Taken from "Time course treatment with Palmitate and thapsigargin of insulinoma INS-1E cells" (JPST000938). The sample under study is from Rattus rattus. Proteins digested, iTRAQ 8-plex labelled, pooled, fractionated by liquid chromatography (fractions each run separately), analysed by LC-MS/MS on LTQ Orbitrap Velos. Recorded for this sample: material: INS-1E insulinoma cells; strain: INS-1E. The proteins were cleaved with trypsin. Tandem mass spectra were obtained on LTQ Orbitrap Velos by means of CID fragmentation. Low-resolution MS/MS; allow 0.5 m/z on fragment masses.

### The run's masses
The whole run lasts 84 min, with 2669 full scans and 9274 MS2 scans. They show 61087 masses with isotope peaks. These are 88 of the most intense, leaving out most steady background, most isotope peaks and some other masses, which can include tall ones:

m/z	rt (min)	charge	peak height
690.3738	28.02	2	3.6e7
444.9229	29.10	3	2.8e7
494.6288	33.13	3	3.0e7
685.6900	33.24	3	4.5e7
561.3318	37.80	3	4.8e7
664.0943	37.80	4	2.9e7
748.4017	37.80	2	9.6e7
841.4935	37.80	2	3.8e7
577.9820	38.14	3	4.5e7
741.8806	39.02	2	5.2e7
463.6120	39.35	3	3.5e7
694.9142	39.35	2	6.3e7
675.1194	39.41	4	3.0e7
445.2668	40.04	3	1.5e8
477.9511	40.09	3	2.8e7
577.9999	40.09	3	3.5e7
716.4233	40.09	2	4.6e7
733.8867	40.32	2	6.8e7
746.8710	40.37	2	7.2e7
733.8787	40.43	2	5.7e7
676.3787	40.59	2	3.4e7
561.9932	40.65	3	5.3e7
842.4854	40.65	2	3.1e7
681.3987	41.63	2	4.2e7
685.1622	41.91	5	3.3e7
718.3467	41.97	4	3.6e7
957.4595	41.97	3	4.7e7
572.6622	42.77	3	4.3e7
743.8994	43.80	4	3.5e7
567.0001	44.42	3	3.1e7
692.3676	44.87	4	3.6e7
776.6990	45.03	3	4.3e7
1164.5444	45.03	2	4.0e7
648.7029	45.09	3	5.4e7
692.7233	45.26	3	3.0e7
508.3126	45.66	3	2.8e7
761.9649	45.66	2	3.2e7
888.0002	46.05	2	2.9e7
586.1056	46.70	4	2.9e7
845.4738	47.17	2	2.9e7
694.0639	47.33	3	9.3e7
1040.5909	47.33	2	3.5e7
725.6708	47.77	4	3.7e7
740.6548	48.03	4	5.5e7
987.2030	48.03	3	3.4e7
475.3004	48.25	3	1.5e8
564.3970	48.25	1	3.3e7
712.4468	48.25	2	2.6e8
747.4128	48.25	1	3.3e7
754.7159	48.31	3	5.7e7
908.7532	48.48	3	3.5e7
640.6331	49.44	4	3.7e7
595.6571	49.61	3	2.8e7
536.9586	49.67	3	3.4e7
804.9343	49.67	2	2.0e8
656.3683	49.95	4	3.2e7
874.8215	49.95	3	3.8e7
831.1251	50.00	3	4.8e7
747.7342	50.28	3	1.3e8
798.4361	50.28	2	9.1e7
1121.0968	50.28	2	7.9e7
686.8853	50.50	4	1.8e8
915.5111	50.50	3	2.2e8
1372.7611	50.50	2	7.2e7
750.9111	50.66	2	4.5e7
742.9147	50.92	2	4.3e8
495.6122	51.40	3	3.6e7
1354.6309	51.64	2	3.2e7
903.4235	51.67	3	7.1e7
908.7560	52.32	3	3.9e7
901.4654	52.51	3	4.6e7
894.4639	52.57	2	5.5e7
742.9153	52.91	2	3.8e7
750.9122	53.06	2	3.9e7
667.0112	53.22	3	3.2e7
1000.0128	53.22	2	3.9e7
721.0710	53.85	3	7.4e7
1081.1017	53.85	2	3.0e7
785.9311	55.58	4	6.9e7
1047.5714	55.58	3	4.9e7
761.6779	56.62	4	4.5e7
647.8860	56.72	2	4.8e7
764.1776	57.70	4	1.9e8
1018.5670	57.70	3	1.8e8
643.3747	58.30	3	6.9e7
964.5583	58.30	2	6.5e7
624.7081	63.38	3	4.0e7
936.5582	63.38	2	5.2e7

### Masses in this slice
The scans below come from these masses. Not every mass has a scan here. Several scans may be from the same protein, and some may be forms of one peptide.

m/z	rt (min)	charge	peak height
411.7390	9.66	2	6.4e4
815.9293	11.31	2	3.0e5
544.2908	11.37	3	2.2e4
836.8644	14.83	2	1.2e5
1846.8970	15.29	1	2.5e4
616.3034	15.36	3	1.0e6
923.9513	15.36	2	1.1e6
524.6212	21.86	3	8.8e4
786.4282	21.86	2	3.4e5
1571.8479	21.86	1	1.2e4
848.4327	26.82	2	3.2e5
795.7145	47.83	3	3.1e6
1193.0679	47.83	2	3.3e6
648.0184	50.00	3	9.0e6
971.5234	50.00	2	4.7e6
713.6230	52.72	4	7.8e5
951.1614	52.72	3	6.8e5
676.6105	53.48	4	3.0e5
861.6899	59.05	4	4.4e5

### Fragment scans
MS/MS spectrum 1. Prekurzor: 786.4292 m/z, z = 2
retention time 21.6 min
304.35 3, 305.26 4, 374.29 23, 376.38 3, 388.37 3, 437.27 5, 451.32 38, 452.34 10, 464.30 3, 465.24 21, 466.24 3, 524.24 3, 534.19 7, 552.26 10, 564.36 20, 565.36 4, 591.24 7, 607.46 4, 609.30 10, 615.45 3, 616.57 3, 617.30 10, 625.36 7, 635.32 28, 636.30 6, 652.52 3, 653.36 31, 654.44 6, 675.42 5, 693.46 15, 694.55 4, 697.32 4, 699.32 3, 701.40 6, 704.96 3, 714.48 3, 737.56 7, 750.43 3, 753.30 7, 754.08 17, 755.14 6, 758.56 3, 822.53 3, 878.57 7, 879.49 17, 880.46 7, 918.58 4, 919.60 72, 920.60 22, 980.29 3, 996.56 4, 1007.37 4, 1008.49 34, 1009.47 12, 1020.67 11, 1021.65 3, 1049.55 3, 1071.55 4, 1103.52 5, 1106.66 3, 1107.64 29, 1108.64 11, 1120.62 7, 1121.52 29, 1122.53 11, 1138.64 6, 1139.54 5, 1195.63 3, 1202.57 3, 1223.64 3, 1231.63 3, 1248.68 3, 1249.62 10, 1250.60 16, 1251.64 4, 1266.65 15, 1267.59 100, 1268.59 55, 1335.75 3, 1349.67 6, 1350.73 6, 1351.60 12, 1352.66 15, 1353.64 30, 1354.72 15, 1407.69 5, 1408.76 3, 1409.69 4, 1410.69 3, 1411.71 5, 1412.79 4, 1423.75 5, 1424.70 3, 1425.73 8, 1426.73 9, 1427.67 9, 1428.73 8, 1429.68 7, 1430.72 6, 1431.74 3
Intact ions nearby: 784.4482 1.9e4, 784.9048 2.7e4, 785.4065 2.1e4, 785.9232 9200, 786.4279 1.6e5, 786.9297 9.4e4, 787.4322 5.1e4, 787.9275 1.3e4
Likeliest peptide: [iTRAQ8plex]-C[Carbamidomethyl]STPEEIK[iTRAQ8plex]
Confidence: near certain
Annotation: a1 at 437.27 | y1 at 451.32 | y1 iso1 at 452.34 | b1 at 465.24 | b1 iso1 at 466.24 | a2 at 524.24 | b2-18 at 534.19 | b2 at 552.26 | y2 at 564.36 | y2 iso1 at 565.36 | a3 at 625.36 | b3-18 at 635.32 | b3-18 iso1 at 636.30 | b3 at 653.36 | b3 iso1 at 654.44 | y3-18 at 675.42 | y3 at 693.46 | y3 iso1 at 694.55 | b4 at 750.43 | y4 at 822.53 | b5 at 879.49 | b5 iso1 at 880.46 | y5 at 919.60 | y5 iso1 at 920.60 | b6 at 1008.49 | b6 iso1 at 1009.47 | y6 at 1020.67 | y6 iso1 at 1021.65 | b7-18 at 1103.52 | y7 at 1107.64 | y7 iso1 at 1108.64 | b7 at 1121.52 | b7 iso1 at 1122.53

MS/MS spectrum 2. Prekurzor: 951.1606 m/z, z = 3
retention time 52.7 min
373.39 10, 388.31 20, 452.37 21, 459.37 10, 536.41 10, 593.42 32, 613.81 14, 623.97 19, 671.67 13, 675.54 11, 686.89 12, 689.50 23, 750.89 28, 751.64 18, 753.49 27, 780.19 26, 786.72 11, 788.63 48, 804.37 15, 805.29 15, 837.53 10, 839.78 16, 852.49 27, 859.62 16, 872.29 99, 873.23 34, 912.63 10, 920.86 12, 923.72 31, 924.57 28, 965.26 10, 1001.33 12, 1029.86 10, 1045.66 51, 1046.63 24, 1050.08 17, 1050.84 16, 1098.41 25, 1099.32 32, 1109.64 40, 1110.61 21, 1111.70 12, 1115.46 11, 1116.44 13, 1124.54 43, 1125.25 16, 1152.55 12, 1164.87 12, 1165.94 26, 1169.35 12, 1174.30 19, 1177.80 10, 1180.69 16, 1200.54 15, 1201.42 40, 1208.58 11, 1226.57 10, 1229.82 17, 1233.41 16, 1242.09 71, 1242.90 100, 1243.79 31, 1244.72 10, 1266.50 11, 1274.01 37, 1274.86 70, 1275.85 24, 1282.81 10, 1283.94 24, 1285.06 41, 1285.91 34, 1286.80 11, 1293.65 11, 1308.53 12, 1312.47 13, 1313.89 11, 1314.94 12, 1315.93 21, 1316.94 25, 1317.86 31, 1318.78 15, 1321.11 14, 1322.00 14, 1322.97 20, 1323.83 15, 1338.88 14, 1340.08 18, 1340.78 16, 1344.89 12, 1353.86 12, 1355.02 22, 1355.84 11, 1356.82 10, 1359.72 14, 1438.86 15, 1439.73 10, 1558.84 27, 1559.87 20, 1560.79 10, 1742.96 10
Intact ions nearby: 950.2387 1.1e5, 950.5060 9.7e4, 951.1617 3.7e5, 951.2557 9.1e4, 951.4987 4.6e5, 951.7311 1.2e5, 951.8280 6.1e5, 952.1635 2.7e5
Likeliest peptide: [iTRAQ8plex]-M[Oxidation]ATEVAADALGEEW[Dioxidation]K[iTRAQ8plex]GYVVR
Confidence: very likely
Annotation: y3 at 373.39 | b1 at 452.37 | y4 at 536.41 | y5 at 593.42 | b4 at 753.49 | y10^2 at 780.19 | b5 at 852.49 | y12^2 at 872.29 | y14^2 at 965.26 | y16^2 at 1050.08 | b8 at 1109.64 | b8 iso1 at 1110.61 | b9 at 1180.69 | y7 at 1243.79 | y7 iso1 at 1244.72 | b10 at 1293.65 | y10 at 1558.84 | y10 iso1 at 1559.87 | y12 at 1742.96

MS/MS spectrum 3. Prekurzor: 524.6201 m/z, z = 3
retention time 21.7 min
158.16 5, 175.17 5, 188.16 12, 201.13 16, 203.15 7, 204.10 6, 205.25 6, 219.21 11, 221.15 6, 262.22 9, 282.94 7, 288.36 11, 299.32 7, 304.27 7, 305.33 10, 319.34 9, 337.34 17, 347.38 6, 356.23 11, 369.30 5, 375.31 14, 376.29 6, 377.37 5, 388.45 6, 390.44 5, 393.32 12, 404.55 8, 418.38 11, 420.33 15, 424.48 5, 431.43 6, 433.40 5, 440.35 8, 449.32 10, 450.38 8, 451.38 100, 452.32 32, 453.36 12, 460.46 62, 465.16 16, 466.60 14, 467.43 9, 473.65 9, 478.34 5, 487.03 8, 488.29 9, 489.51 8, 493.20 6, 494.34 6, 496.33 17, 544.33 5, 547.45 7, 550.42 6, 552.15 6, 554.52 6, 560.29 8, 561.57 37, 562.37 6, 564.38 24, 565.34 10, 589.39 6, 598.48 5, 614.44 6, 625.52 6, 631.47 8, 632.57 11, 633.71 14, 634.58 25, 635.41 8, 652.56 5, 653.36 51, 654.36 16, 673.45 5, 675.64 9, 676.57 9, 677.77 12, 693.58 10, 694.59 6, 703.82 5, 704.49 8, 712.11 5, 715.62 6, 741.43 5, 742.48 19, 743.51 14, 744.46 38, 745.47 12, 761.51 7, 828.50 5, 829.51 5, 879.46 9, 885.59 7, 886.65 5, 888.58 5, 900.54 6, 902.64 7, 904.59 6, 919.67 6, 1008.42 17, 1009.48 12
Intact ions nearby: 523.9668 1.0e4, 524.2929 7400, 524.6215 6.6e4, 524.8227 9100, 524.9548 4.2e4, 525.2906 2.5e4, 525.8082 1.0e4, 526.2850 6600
The same neutral mass as scan 1, in a different charge state and at about the same time. Recurring here: scan 1's b1, b3, b5, b6, y1, y2 and y3.
Likeliest peptide: [iTRAQ8plex]-C[Carbamidomethyl]STPEEIK[iTRAQ8plex]
Confidence: near certain
Annotation: y1 at 451.38 | y1 iso1 at 452.32 | y5^2 at 460.46 | b1 at 465.16 | y7^2 at 554.52 | b7^2 at 561.57 | y2 at 564.38 | y2 iso1 at 565.34 | b3 at 653.36 | b3 iso1 at 654.36 | y3 at 693.58 | b5 at 879.46 | b6 at 1008.42 | b6 iso1 at 1009.48

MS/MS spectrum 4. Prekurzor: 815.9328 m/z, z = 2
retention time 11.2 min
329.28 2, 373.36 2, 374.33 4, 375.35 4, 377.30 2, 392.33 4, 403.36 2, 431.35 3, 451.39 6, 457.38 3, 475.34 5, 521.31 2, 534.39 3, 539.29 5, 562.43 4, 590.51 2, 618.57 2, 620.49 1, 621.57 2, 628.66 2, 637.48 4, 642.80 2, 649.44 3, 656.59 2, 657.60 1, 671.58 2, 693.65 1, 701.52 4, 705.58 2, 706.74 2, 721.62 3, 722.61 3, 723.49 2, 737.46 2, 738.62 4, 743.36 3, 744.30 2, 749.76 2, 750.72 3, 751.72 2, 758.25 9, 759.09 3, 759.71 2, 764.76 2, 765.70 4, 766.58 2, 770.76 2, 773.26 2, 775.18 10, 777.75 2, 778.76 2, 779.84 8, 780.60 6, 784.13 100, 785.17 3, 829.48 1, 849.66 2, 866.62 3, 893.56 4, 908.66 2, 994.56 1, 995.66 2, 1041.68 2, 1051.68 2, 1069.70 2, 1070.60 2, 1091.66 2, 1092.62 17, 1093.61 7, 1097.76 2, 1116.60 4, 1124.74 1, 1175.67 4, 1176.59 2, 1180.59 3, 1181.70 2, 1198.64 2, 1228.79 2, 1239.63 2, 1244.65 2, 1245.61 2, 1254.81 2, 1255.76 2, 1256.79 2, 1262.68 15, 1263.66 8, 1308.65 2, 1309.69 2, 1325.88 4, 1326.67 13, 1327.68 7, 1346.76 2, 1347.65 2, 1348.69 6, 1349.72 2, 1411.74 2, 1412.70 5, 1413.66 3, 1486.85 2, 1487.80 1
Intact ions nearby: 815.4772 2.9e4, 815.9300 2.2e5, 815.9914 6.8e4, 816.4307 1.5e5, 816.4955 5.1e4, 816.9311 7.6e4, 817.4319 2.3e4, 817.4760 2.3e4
Likeliest peptide: [iTRAQ8plex]-SM[Oxidation]PEQTGEK[iTRAQ8plex]
Confidence: very likely
Annotation: b1 at 392.33 | y1 at 451.39 | b2-18 at 521.31 | b2 at 539.29 | y2-18 at 562.43 | y3 at 637.48 | y4 at 738.62 | y5 at 866.62 | b5 at 893.56 | y6 at 995.66 | y7 at 1092.62 | y7 iso1 at 1093.61 | b8 at 1180.59 | b8 iso1 at 1181.70 | y8 at 1239.63

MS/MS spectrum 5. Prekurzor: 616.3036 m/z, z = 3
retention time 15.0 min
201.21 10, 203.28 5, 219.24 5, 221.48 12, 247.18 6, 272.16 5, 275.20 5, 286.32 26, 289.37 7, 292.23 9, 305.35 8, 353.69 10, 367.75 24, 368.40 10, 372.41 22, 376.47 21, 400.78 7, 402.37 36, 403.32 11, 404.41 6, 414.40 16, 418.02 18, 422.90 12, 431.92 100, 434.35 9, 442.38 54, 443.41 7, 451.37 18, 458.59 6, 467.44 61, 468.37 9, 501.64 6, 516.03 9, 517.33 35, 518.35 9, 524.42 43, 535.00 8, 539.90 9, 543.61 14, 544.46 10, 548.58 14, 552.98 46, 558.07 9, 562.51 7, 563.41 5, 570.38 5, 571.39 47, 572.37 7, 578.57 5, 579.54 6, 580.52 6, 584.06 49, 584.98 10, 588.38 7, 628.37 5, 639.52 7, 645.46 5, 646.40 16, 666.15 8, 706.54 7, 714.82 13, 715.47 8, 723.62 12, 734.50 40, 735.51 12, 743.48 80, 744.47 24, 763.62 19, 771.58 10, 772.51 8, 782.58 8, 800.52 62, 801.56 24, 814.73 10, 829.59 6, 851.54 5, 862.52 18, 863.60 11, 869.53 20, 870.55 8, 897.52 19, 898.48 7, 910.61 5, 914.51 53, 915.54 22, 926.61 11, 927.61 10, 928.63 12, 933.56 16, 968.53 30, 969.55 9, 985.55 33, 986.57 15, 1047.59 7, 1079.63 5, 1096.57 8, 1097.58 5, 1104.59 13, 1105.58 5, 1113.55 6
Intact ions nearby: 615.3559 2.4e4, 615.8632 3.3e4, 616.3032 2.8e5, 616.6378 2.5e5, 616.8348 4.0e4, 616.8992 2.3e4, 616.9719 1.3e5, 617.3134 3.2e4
Likeliest peptide: [iTRAQ8plex]-HEYQANGPEDLNR
Confidence: near certain
Annotation: b2^2 at 286.32 | y2 at 289.37 | b3^2 at 367.75 | y6^2 at 372.41 | y7^2 at 400.78 | y3 at 402.37 | y3 iso1 at 403.32 | a1 at 414.40 | b4^2 at 431.92 | b1 at 442.38 | b1 iso1 at 443.41 | b5^2 at 467.44 | y4 at 517.33 | y4 iso1 at 518.35 | b6^2 at 524.42 | b7^2 at 552.98 | b2 at 571.39 | b2 iso1 at 572.37 | y5-18 at 628.37 | y5 at 646.40 | b9^2 at 666.15 | a3 at 706.54 | b10^2 at 723.62 | b3 at 734.50 | b3 iso1 at 735.51 | y6 at 743.48 | y6 iso1 at 744.47 | y7 at 800.52 | y7 iso1 at 801.56 | b4 at 862.52 | b4 iso1 at 863.60 | y8-17 at 897.52 | y8-17 iso1 at 898.48 | y8 at 914.51 | b5 at 933.56 | y9-17 at 968.53 | y9-17 iso1 at 969.55 | y9 at 985.55 | y9 iso1 at 986.57 | b6 at 1047.59 | y10-17 at 1096.57 | y10-17 iso1 at 1097.58 | b7 at 1104.59 | b7 iso1 at 1105.58 | y10 at 1113.55

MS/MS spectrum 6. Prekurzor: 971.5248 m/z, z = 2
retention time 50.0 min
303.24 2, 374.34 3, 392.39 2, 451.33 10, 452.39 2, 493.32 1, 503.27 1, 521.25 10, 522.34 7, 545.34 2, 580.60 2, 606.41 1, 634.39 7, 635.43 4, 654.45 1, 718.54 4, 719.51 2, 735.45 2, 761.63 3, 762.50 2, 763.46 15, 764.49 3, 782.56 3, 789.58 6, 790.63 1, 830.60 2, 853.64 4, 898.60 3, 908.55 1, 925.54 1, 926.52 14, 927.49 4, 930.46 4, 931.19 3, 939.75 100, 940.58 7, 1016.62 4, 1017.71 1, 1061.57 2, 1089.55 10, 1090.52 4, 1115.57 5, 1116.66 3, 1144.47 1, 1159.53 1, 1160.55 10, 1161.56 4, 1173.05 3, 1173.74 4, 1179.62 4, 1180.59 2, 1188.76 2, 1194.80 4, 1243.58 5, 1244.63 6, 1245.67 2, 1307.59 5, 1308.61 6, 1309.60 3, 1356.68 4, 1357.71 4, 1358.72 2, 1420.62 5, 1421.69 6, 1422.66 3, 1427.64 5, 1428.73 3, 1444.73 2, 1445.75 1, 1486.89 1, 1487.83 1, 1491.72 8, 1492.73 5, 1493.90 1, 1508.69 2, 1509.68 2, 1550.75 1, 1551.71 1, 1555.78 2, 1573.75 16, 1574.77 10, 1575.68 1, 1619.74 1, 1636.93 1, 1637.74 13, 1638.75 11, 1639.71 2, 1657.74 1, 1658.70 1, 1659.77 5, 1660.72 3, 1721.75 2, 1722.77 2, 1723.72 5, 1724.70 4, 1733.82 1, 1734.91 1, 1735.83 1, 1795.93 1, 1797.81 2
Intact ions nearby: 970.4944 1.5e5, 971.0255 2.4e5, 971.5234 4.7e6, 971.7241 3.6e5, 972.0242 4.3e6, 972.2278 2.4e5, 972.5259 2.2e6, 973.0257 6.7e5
Likeliest peptide: [iTRAQ8plex]-SEIEYYAM[Oxidation]LAK[iTRAQ8plex]
Confidence: near certain
Annotation: y1 at 451.33 | y1 iso1 at 452.39 | b2 at 521.25 | y2 at 522.34 | b3 at 634.39 | y3 at 635.43 | b4 at 763.46 | y4 at 782.56 | y5 at 853.64 | b5 at 926.52 | b5 iso1 at 927.49 | y6 at 1016.62 | y6 iso1 at 1017.71 | a6 at 1061.57 | b6 at 1089.55 | b6 iso1 at 1090.52 | b7 at 1160.55 | b7 iso1 at 1161.56 | y7 at 1179.62 | y7 iso1 at 1180.59 | b8 at 1307.59 | y8 at 1308.61 | y8 iso1 at 1309.60 | b9 at 1420.62 | y9 at 1421.69 | y9 iso1 at 1422.66 | b10 at 1491.72 | b10 iso1 at 1492.73

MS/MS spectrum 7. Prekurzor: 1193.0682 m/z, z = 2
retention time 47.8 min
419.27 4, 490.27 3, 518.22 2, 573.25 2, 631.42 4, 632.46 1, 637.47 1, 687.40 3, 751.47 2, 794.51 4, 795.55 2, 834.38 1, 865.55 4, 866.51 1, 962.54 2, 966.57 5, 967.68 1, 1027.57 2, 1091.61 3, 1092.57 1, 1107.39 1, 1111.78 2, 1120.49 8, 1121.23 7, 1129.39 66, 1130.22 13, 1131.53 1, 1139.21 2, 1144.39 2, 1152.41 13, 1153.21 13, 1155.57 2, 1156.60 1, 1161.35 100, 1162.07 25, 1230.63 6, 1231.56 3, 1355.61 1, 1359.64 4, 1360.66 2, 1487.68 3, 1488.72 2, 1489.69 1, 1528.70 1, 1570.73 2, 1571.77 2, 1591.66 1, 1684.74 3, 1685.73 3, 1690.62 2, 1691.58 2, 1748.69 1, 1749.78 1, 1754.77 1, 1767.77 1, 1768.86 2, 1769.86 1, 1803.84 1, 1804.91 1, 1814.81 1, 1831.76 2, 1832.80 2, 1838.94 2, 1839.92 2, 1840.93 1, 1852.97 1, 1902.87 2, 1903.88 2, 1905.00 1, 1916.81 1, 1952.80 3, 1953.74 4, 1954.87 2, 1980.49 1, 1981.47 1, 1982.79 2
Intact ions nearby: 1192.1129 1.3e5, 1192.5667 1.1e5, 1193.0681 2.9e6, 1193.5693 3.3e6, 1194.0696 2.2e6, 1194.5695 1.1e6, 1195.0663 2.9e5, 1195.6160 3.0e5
Likeliest peptide: [iTRAQ8plex]-NAM[Oxidation]NM[Oxidation]QETYTAYLIETR
Confidence: near certain
Annotation: b1 at 419.27 | b2 at 490.27 | y4 at 518.22 | y5 at 631.42 | y5 iso1 at 632.46 | y6 at 794.51 | y6 iso1 at 795.55 | y7 at 865.55 | y7 iso1 at 866.51 | y8 at 966.57 | y8 iso1 at 967.68 | y9 at 1129.39 | y9 iso1 at 1130.22 | y10 at 1230.63 | y10 iso1 at 1231.56 | y11 at 1359.64 | y11 iso1 at 1360.66 | y12 at 1487.68 | y12 iso1 at 1488.72 | b11 at 1591.66 | b12 at 1754.77

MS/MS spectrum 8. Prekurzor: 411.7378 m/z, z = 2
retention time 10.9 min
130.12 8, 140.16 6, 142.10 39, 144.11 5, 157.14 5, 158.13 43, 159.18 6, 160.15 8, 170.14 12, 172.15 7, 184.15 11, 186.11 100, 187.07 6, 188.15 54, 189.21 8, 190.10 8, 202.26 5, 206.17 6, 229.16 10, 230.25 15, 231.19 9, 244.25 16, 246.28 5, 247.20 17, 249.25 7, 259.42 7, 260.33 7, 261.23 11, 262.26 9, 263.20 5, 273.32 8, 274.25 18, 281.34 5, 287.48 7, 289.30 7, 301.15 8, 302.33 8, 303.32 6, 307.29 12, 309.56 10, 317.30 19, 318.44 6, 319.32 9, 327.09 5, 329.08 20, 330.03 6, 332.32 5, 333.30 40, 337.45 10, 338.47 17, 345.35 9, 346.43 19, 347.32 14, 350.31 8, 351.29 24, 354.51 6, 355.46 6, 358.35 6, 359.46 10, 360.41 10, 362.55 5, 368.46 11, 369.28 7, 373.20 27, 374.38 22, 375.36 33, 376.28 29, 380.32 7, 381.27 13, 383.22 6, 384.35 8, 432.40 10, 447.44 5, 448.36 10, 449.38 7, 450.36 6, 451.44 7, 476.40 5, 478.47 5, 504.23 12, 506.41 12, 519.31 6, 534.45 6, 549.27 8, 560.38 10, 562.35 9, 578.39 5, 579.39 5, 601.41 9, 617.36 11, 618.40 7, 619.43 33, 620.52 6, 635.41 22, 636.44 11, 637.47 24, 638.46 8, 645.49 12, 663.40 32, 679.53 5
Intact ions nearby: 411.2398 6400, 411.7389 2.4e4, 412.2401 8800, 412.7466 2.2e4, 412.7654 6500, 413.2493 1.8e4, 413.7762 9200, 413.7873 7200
Likeliest peptide: no confident match

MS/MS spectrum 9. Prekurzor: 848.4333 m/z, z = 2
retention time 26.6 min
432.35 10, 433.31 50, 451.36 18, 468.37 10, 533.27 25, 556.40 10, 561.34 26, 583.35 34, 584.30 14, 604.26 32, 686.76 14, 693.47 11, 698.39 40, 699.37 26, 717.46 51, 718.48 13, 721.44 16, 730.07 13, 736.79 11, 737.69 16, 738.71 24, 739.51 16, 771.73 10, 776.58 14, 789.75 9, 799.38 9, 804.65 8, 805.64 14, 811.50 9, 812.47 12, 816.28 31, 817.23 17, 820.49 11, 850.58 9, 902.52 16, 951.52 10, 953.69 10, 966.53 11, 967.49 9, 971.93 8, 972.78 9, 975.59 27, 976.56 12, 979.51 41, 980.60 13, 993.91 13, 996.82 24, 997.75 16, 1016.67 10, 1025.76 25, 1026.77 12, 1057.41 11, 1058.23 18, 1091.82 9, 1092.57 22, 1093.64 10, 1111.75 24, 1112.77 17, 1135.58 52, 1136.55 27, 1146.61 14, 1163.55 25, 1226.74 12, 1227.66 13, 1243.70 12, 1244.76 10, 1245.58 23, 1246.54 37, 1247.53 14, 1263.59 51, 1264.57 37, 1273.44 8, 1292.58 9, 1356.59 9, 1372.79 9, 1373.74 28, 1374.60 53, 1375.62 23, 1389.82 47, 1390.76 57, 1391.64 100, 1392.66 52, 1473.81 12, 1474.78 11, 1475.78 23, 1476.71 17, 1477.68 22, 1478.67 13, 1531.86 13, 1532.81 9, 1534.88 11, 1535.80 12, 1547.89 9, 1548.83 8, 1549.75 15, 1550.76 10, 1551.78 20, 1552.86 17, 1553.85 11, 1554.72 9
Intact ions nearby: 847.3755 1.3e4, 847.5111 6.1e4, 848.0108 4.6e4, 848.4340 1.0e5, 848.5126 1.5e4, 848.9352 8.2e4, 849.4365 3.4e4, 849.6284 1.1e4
Likeliest peptide: [iTRAQ8plex]-QQC[Carbamidomethyl]EELATGTVR
Confidence: near certain
Annotation: y4 at 432.35 | b1 at 433.31 | y5 at 533.27 | b2 at 561.34 | y6 at 604.26 | a3 at 693.47 | y7 at 717.46 | y7 iso1 at 718.48 | b3 at 721.44 | a5 at 951.52 | y9 at 975.59 | y9 iso1 at 976.56 | b5 at 979.51 | b5 iso1 at 980.60 | b6 at 1092.57 | b6 iso1 at 1093.64 | y10 at 1135.58 | y10 iso1 at 1136.55 | b7 at 1163.55 | y11-18 at 1245.58 | y11-17 or b8-18 at 1246.54 | y11 at 1263.59

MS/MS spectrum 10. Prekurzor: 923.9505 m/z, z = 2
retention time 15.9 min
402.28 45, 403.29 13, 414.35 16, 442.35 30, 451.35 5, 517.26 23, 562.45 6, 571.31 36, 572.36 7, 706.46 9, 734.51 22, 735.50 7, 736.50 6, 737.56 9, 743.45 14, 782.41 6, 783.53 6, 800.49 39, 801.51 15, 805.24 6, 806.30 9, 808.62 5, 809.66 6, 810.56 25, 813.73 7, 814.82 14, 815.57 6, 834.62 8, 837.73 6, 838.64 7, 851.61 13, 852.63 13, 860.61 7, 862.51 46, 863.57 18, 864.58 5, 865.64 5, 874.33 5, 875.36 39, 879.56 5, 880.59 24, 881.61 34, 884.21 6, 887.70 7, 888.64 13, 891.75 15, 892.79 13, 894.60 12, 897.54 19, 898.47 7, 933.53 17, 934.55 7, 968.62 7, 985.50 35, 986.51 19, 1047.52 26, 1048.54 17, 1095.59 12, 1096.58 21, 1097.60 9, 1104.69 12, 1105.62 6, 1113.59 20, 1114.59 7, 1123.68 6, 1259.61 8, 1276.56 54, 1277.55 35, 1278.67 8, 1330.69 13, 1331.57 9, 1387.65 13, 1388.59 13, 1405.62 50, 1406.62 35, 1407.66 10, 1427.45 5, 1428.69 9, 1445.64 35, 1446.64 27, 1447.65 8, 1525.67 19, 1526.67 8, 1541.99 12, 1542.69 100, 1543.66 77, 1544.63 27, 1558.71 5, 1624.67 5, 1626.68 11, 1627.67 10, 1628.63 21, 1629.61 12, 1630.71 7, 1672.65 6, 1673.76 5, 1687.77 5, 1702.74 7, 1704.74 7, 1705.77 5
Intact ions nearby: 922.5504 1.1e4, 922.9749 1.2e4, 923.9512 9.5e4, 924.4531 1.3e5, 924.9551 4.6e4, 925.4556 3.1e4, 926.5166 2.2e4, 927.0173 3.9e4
Same neutral mass as scan 5, in a different charge state. Shared peaks include scan 5's b6, b7, y3, y4, y6, y7, y9 and y10.
Likeliest peptide: [iTRAQ8plex]-HEYQANGPEDLNR
Confidence: near certain
Annotation: y3 at 402.28 | y3 iso1 at 403.29 | a1 at 414.35 | b1 at 442.35 | y4 at 517.26 | b2 at 571.31 | b2 iso1 at 572.36 | a3 at 706.46 | b3 at 734.51 | b3 iso1 at 735.50 | y6 at 743.45 | y7-18 at 782.41 | y7 at 800.49 | y7 iso1 at 801.51 | b4 at 862.51 | b4 iso1 at 863.57 | b5 at 933.53 | b5 iso1 at 934.55 | y9 at 985.50 | y9 iso1 at 986.51 | b6 at 1047.52 | b6 iso1 at 1048.54 | y10-18 at 1095.59 | b7 at 1104.69 | b7 iso1 at 1105.62 | y10 at 1113.59 | y10 iso1 at 1114.59 | y11-17 at 1259.61 | y11 at 1276.56 | y11 iso1 at 1277.55 | b9 at 1330.69 | b9 iso1 at 1331.57 | y12-18 at 1387.65 | y12-17 at 1388.59 | y12 at 1405.62 | y12 iso1 at 1406.62 | b10-17 at 1428.69 | b10 at 1445.64 | b10 iso1 at 1446.64 | b11 at 1558.71

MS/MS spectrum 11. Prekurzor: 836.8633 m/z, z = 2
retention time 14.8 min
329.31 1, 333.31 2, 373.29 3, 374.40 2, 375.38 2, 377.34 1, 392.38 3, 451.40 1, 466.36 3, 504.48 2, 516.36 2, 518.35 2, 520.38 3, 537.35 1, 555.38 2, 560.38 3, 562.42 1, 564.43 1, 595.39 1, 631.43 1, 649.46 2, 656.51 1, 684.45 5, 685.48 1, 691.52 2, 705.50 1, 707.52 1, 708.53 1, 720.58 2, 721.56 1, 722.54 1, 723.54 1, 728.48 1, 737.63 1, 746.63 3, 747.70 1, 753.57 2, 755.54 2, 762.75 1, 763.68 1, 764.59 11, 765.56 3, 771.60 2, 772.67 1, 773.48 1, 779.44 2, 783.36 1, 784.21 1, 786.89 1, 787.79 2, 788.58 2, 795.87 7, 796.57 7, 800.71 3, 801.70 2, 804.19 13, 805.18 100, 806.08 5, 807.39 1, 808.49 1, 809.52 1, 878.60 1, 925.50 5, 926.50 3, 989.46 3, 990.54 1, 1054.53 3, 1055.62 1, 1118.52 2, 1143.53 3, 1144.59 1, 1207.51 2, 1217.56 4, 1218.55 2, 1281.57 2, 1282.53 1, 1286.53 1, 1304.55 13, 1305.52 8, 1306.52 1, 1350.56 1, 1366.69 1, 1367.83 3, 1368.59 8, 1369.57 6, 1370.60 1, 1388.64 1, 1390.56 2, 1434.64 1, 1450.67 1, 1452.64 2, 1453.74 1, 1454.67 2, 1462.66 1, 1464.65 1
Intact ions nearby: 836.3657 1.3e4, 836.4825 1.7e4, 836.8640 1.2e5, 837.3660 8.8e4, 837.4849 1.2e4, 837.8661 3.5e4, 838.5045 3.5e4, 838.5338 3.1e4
Likeliest peptide: [iTRAQ8plex]-SYESM[Oxidation]C[Carbamidomethyl]EYQR
Confidence: very likely
Annotation: b1 at 392.38 | y3 at 466.36 | b3 at 684.45 | b3 iso1 at 685.48 | y5 at 755.54 | b4 at 771.60 | y7 at 989.46 | y7 iso1 at 990.54 | y9 at 1281.57 | y9 iso1 at 1282.53

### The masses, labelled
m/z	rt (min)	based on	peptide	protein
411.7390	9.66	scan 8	unassigned	-
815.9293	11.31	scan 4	[iTRAQ8plex]-SM[Oxidation]PEQTGEK[iTRAQ8plex]	Rpl30
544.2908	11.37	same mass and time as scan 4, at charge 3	[iTRAQ8plex]-SM[Oxidation]PEQTGEK[iTRAQ8plex]	Rpl30
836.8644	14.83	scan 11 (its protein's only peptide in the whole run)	[iTRAQ8plex]-SYESM[Oxidation]C[Carbamidomethyl]EYQR	Smoc1 (rests on one peptide)
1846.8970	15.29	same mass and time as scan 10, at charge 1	[iTRAQ8plex]-HEYQANGPEDLNR	Dstn
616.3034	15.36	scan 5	[iTRAQ8plex]-HEYQANGPEDLNR	Dstn
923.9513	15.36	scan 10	[iTRAQ8plex]-HEYQANGPEDLNR	Dstn
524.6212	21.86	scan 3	[iTRAQ8plex]-C[Carbamidomethyl]STPEEIK[iTRAQ8plex]	Dstn
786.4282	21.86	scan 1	[iTRAQ8plex]-C[Carbamidomethyl]STPEEIK[iTRAQ8plex]	Dstn
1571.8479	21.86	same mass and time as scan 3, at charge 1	[iTRAQ8plex]-C[Carbamidomethyl]STPEEIK[iTRAQ8plex]	Dstn
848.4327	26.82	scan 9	[iTRAQ8plex]-QQC[Carbamidomethyl]EELATGTVR	Snx4
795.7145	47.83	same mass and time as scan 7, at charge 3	[iTRAQ8plex]-NAM[Oxidation]NM[Oxidation]QETYTAYLIETR	Snx4
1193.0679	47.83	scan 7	[iTRAQ8plex]-NAM[Oxidation]NM[Oxidation]QETYTAYLIETR	Snx4
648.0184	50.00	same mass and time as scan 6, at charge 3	[iTRAQ8plex]-SEIEYYAM[Oxidation]LAK[iTRAQ8plex]	Rpl30
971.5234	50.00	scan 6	[iTRAQ8plex]-SEIEYYAM[Oxidation]LAK[iTRAQ8plex]	Rpl30
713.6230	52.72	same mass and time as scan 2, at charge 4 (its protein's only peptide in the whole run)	[iTRAQ8plex]-M[Oxidation]ATEVAADALGEEW[Dioxidation]K[iTRAQ8plex]GYVVR	Rps6 (rests on one peptide)
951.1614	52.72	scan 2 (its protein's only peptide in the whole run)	[iTRAQ8plex]-M[Oxidation]ATEVAADALGEEW[Dioxidation]K[iTRAQ8plex]GYVVR	Rps6 (rests on one peptide)
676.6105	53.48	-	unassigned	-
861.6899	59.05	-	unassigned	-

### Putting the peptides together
- Scans 1, 3, 5 and 10: 2 peptides of Destrin (Dstn, Q7M0E3, Rattus norvegicus). These scans cover residues 23-30 and 133-145 of its 165 residues.
- Scans 4 and 6: 2 peptides of Large ribosomal subunit protein eL30 (Rpl30, P62890, Rattus norvegicus). These scans cover residues 58-68 and 107-115 of its 115 residues.
- Scans 7 and 9: 2 peptides of Sorting nexin-4 (Snx4, A0A8I6AAD8, Rattus norvegicus). These scans cover residues 72-88 and 340-351 of its 461 residues.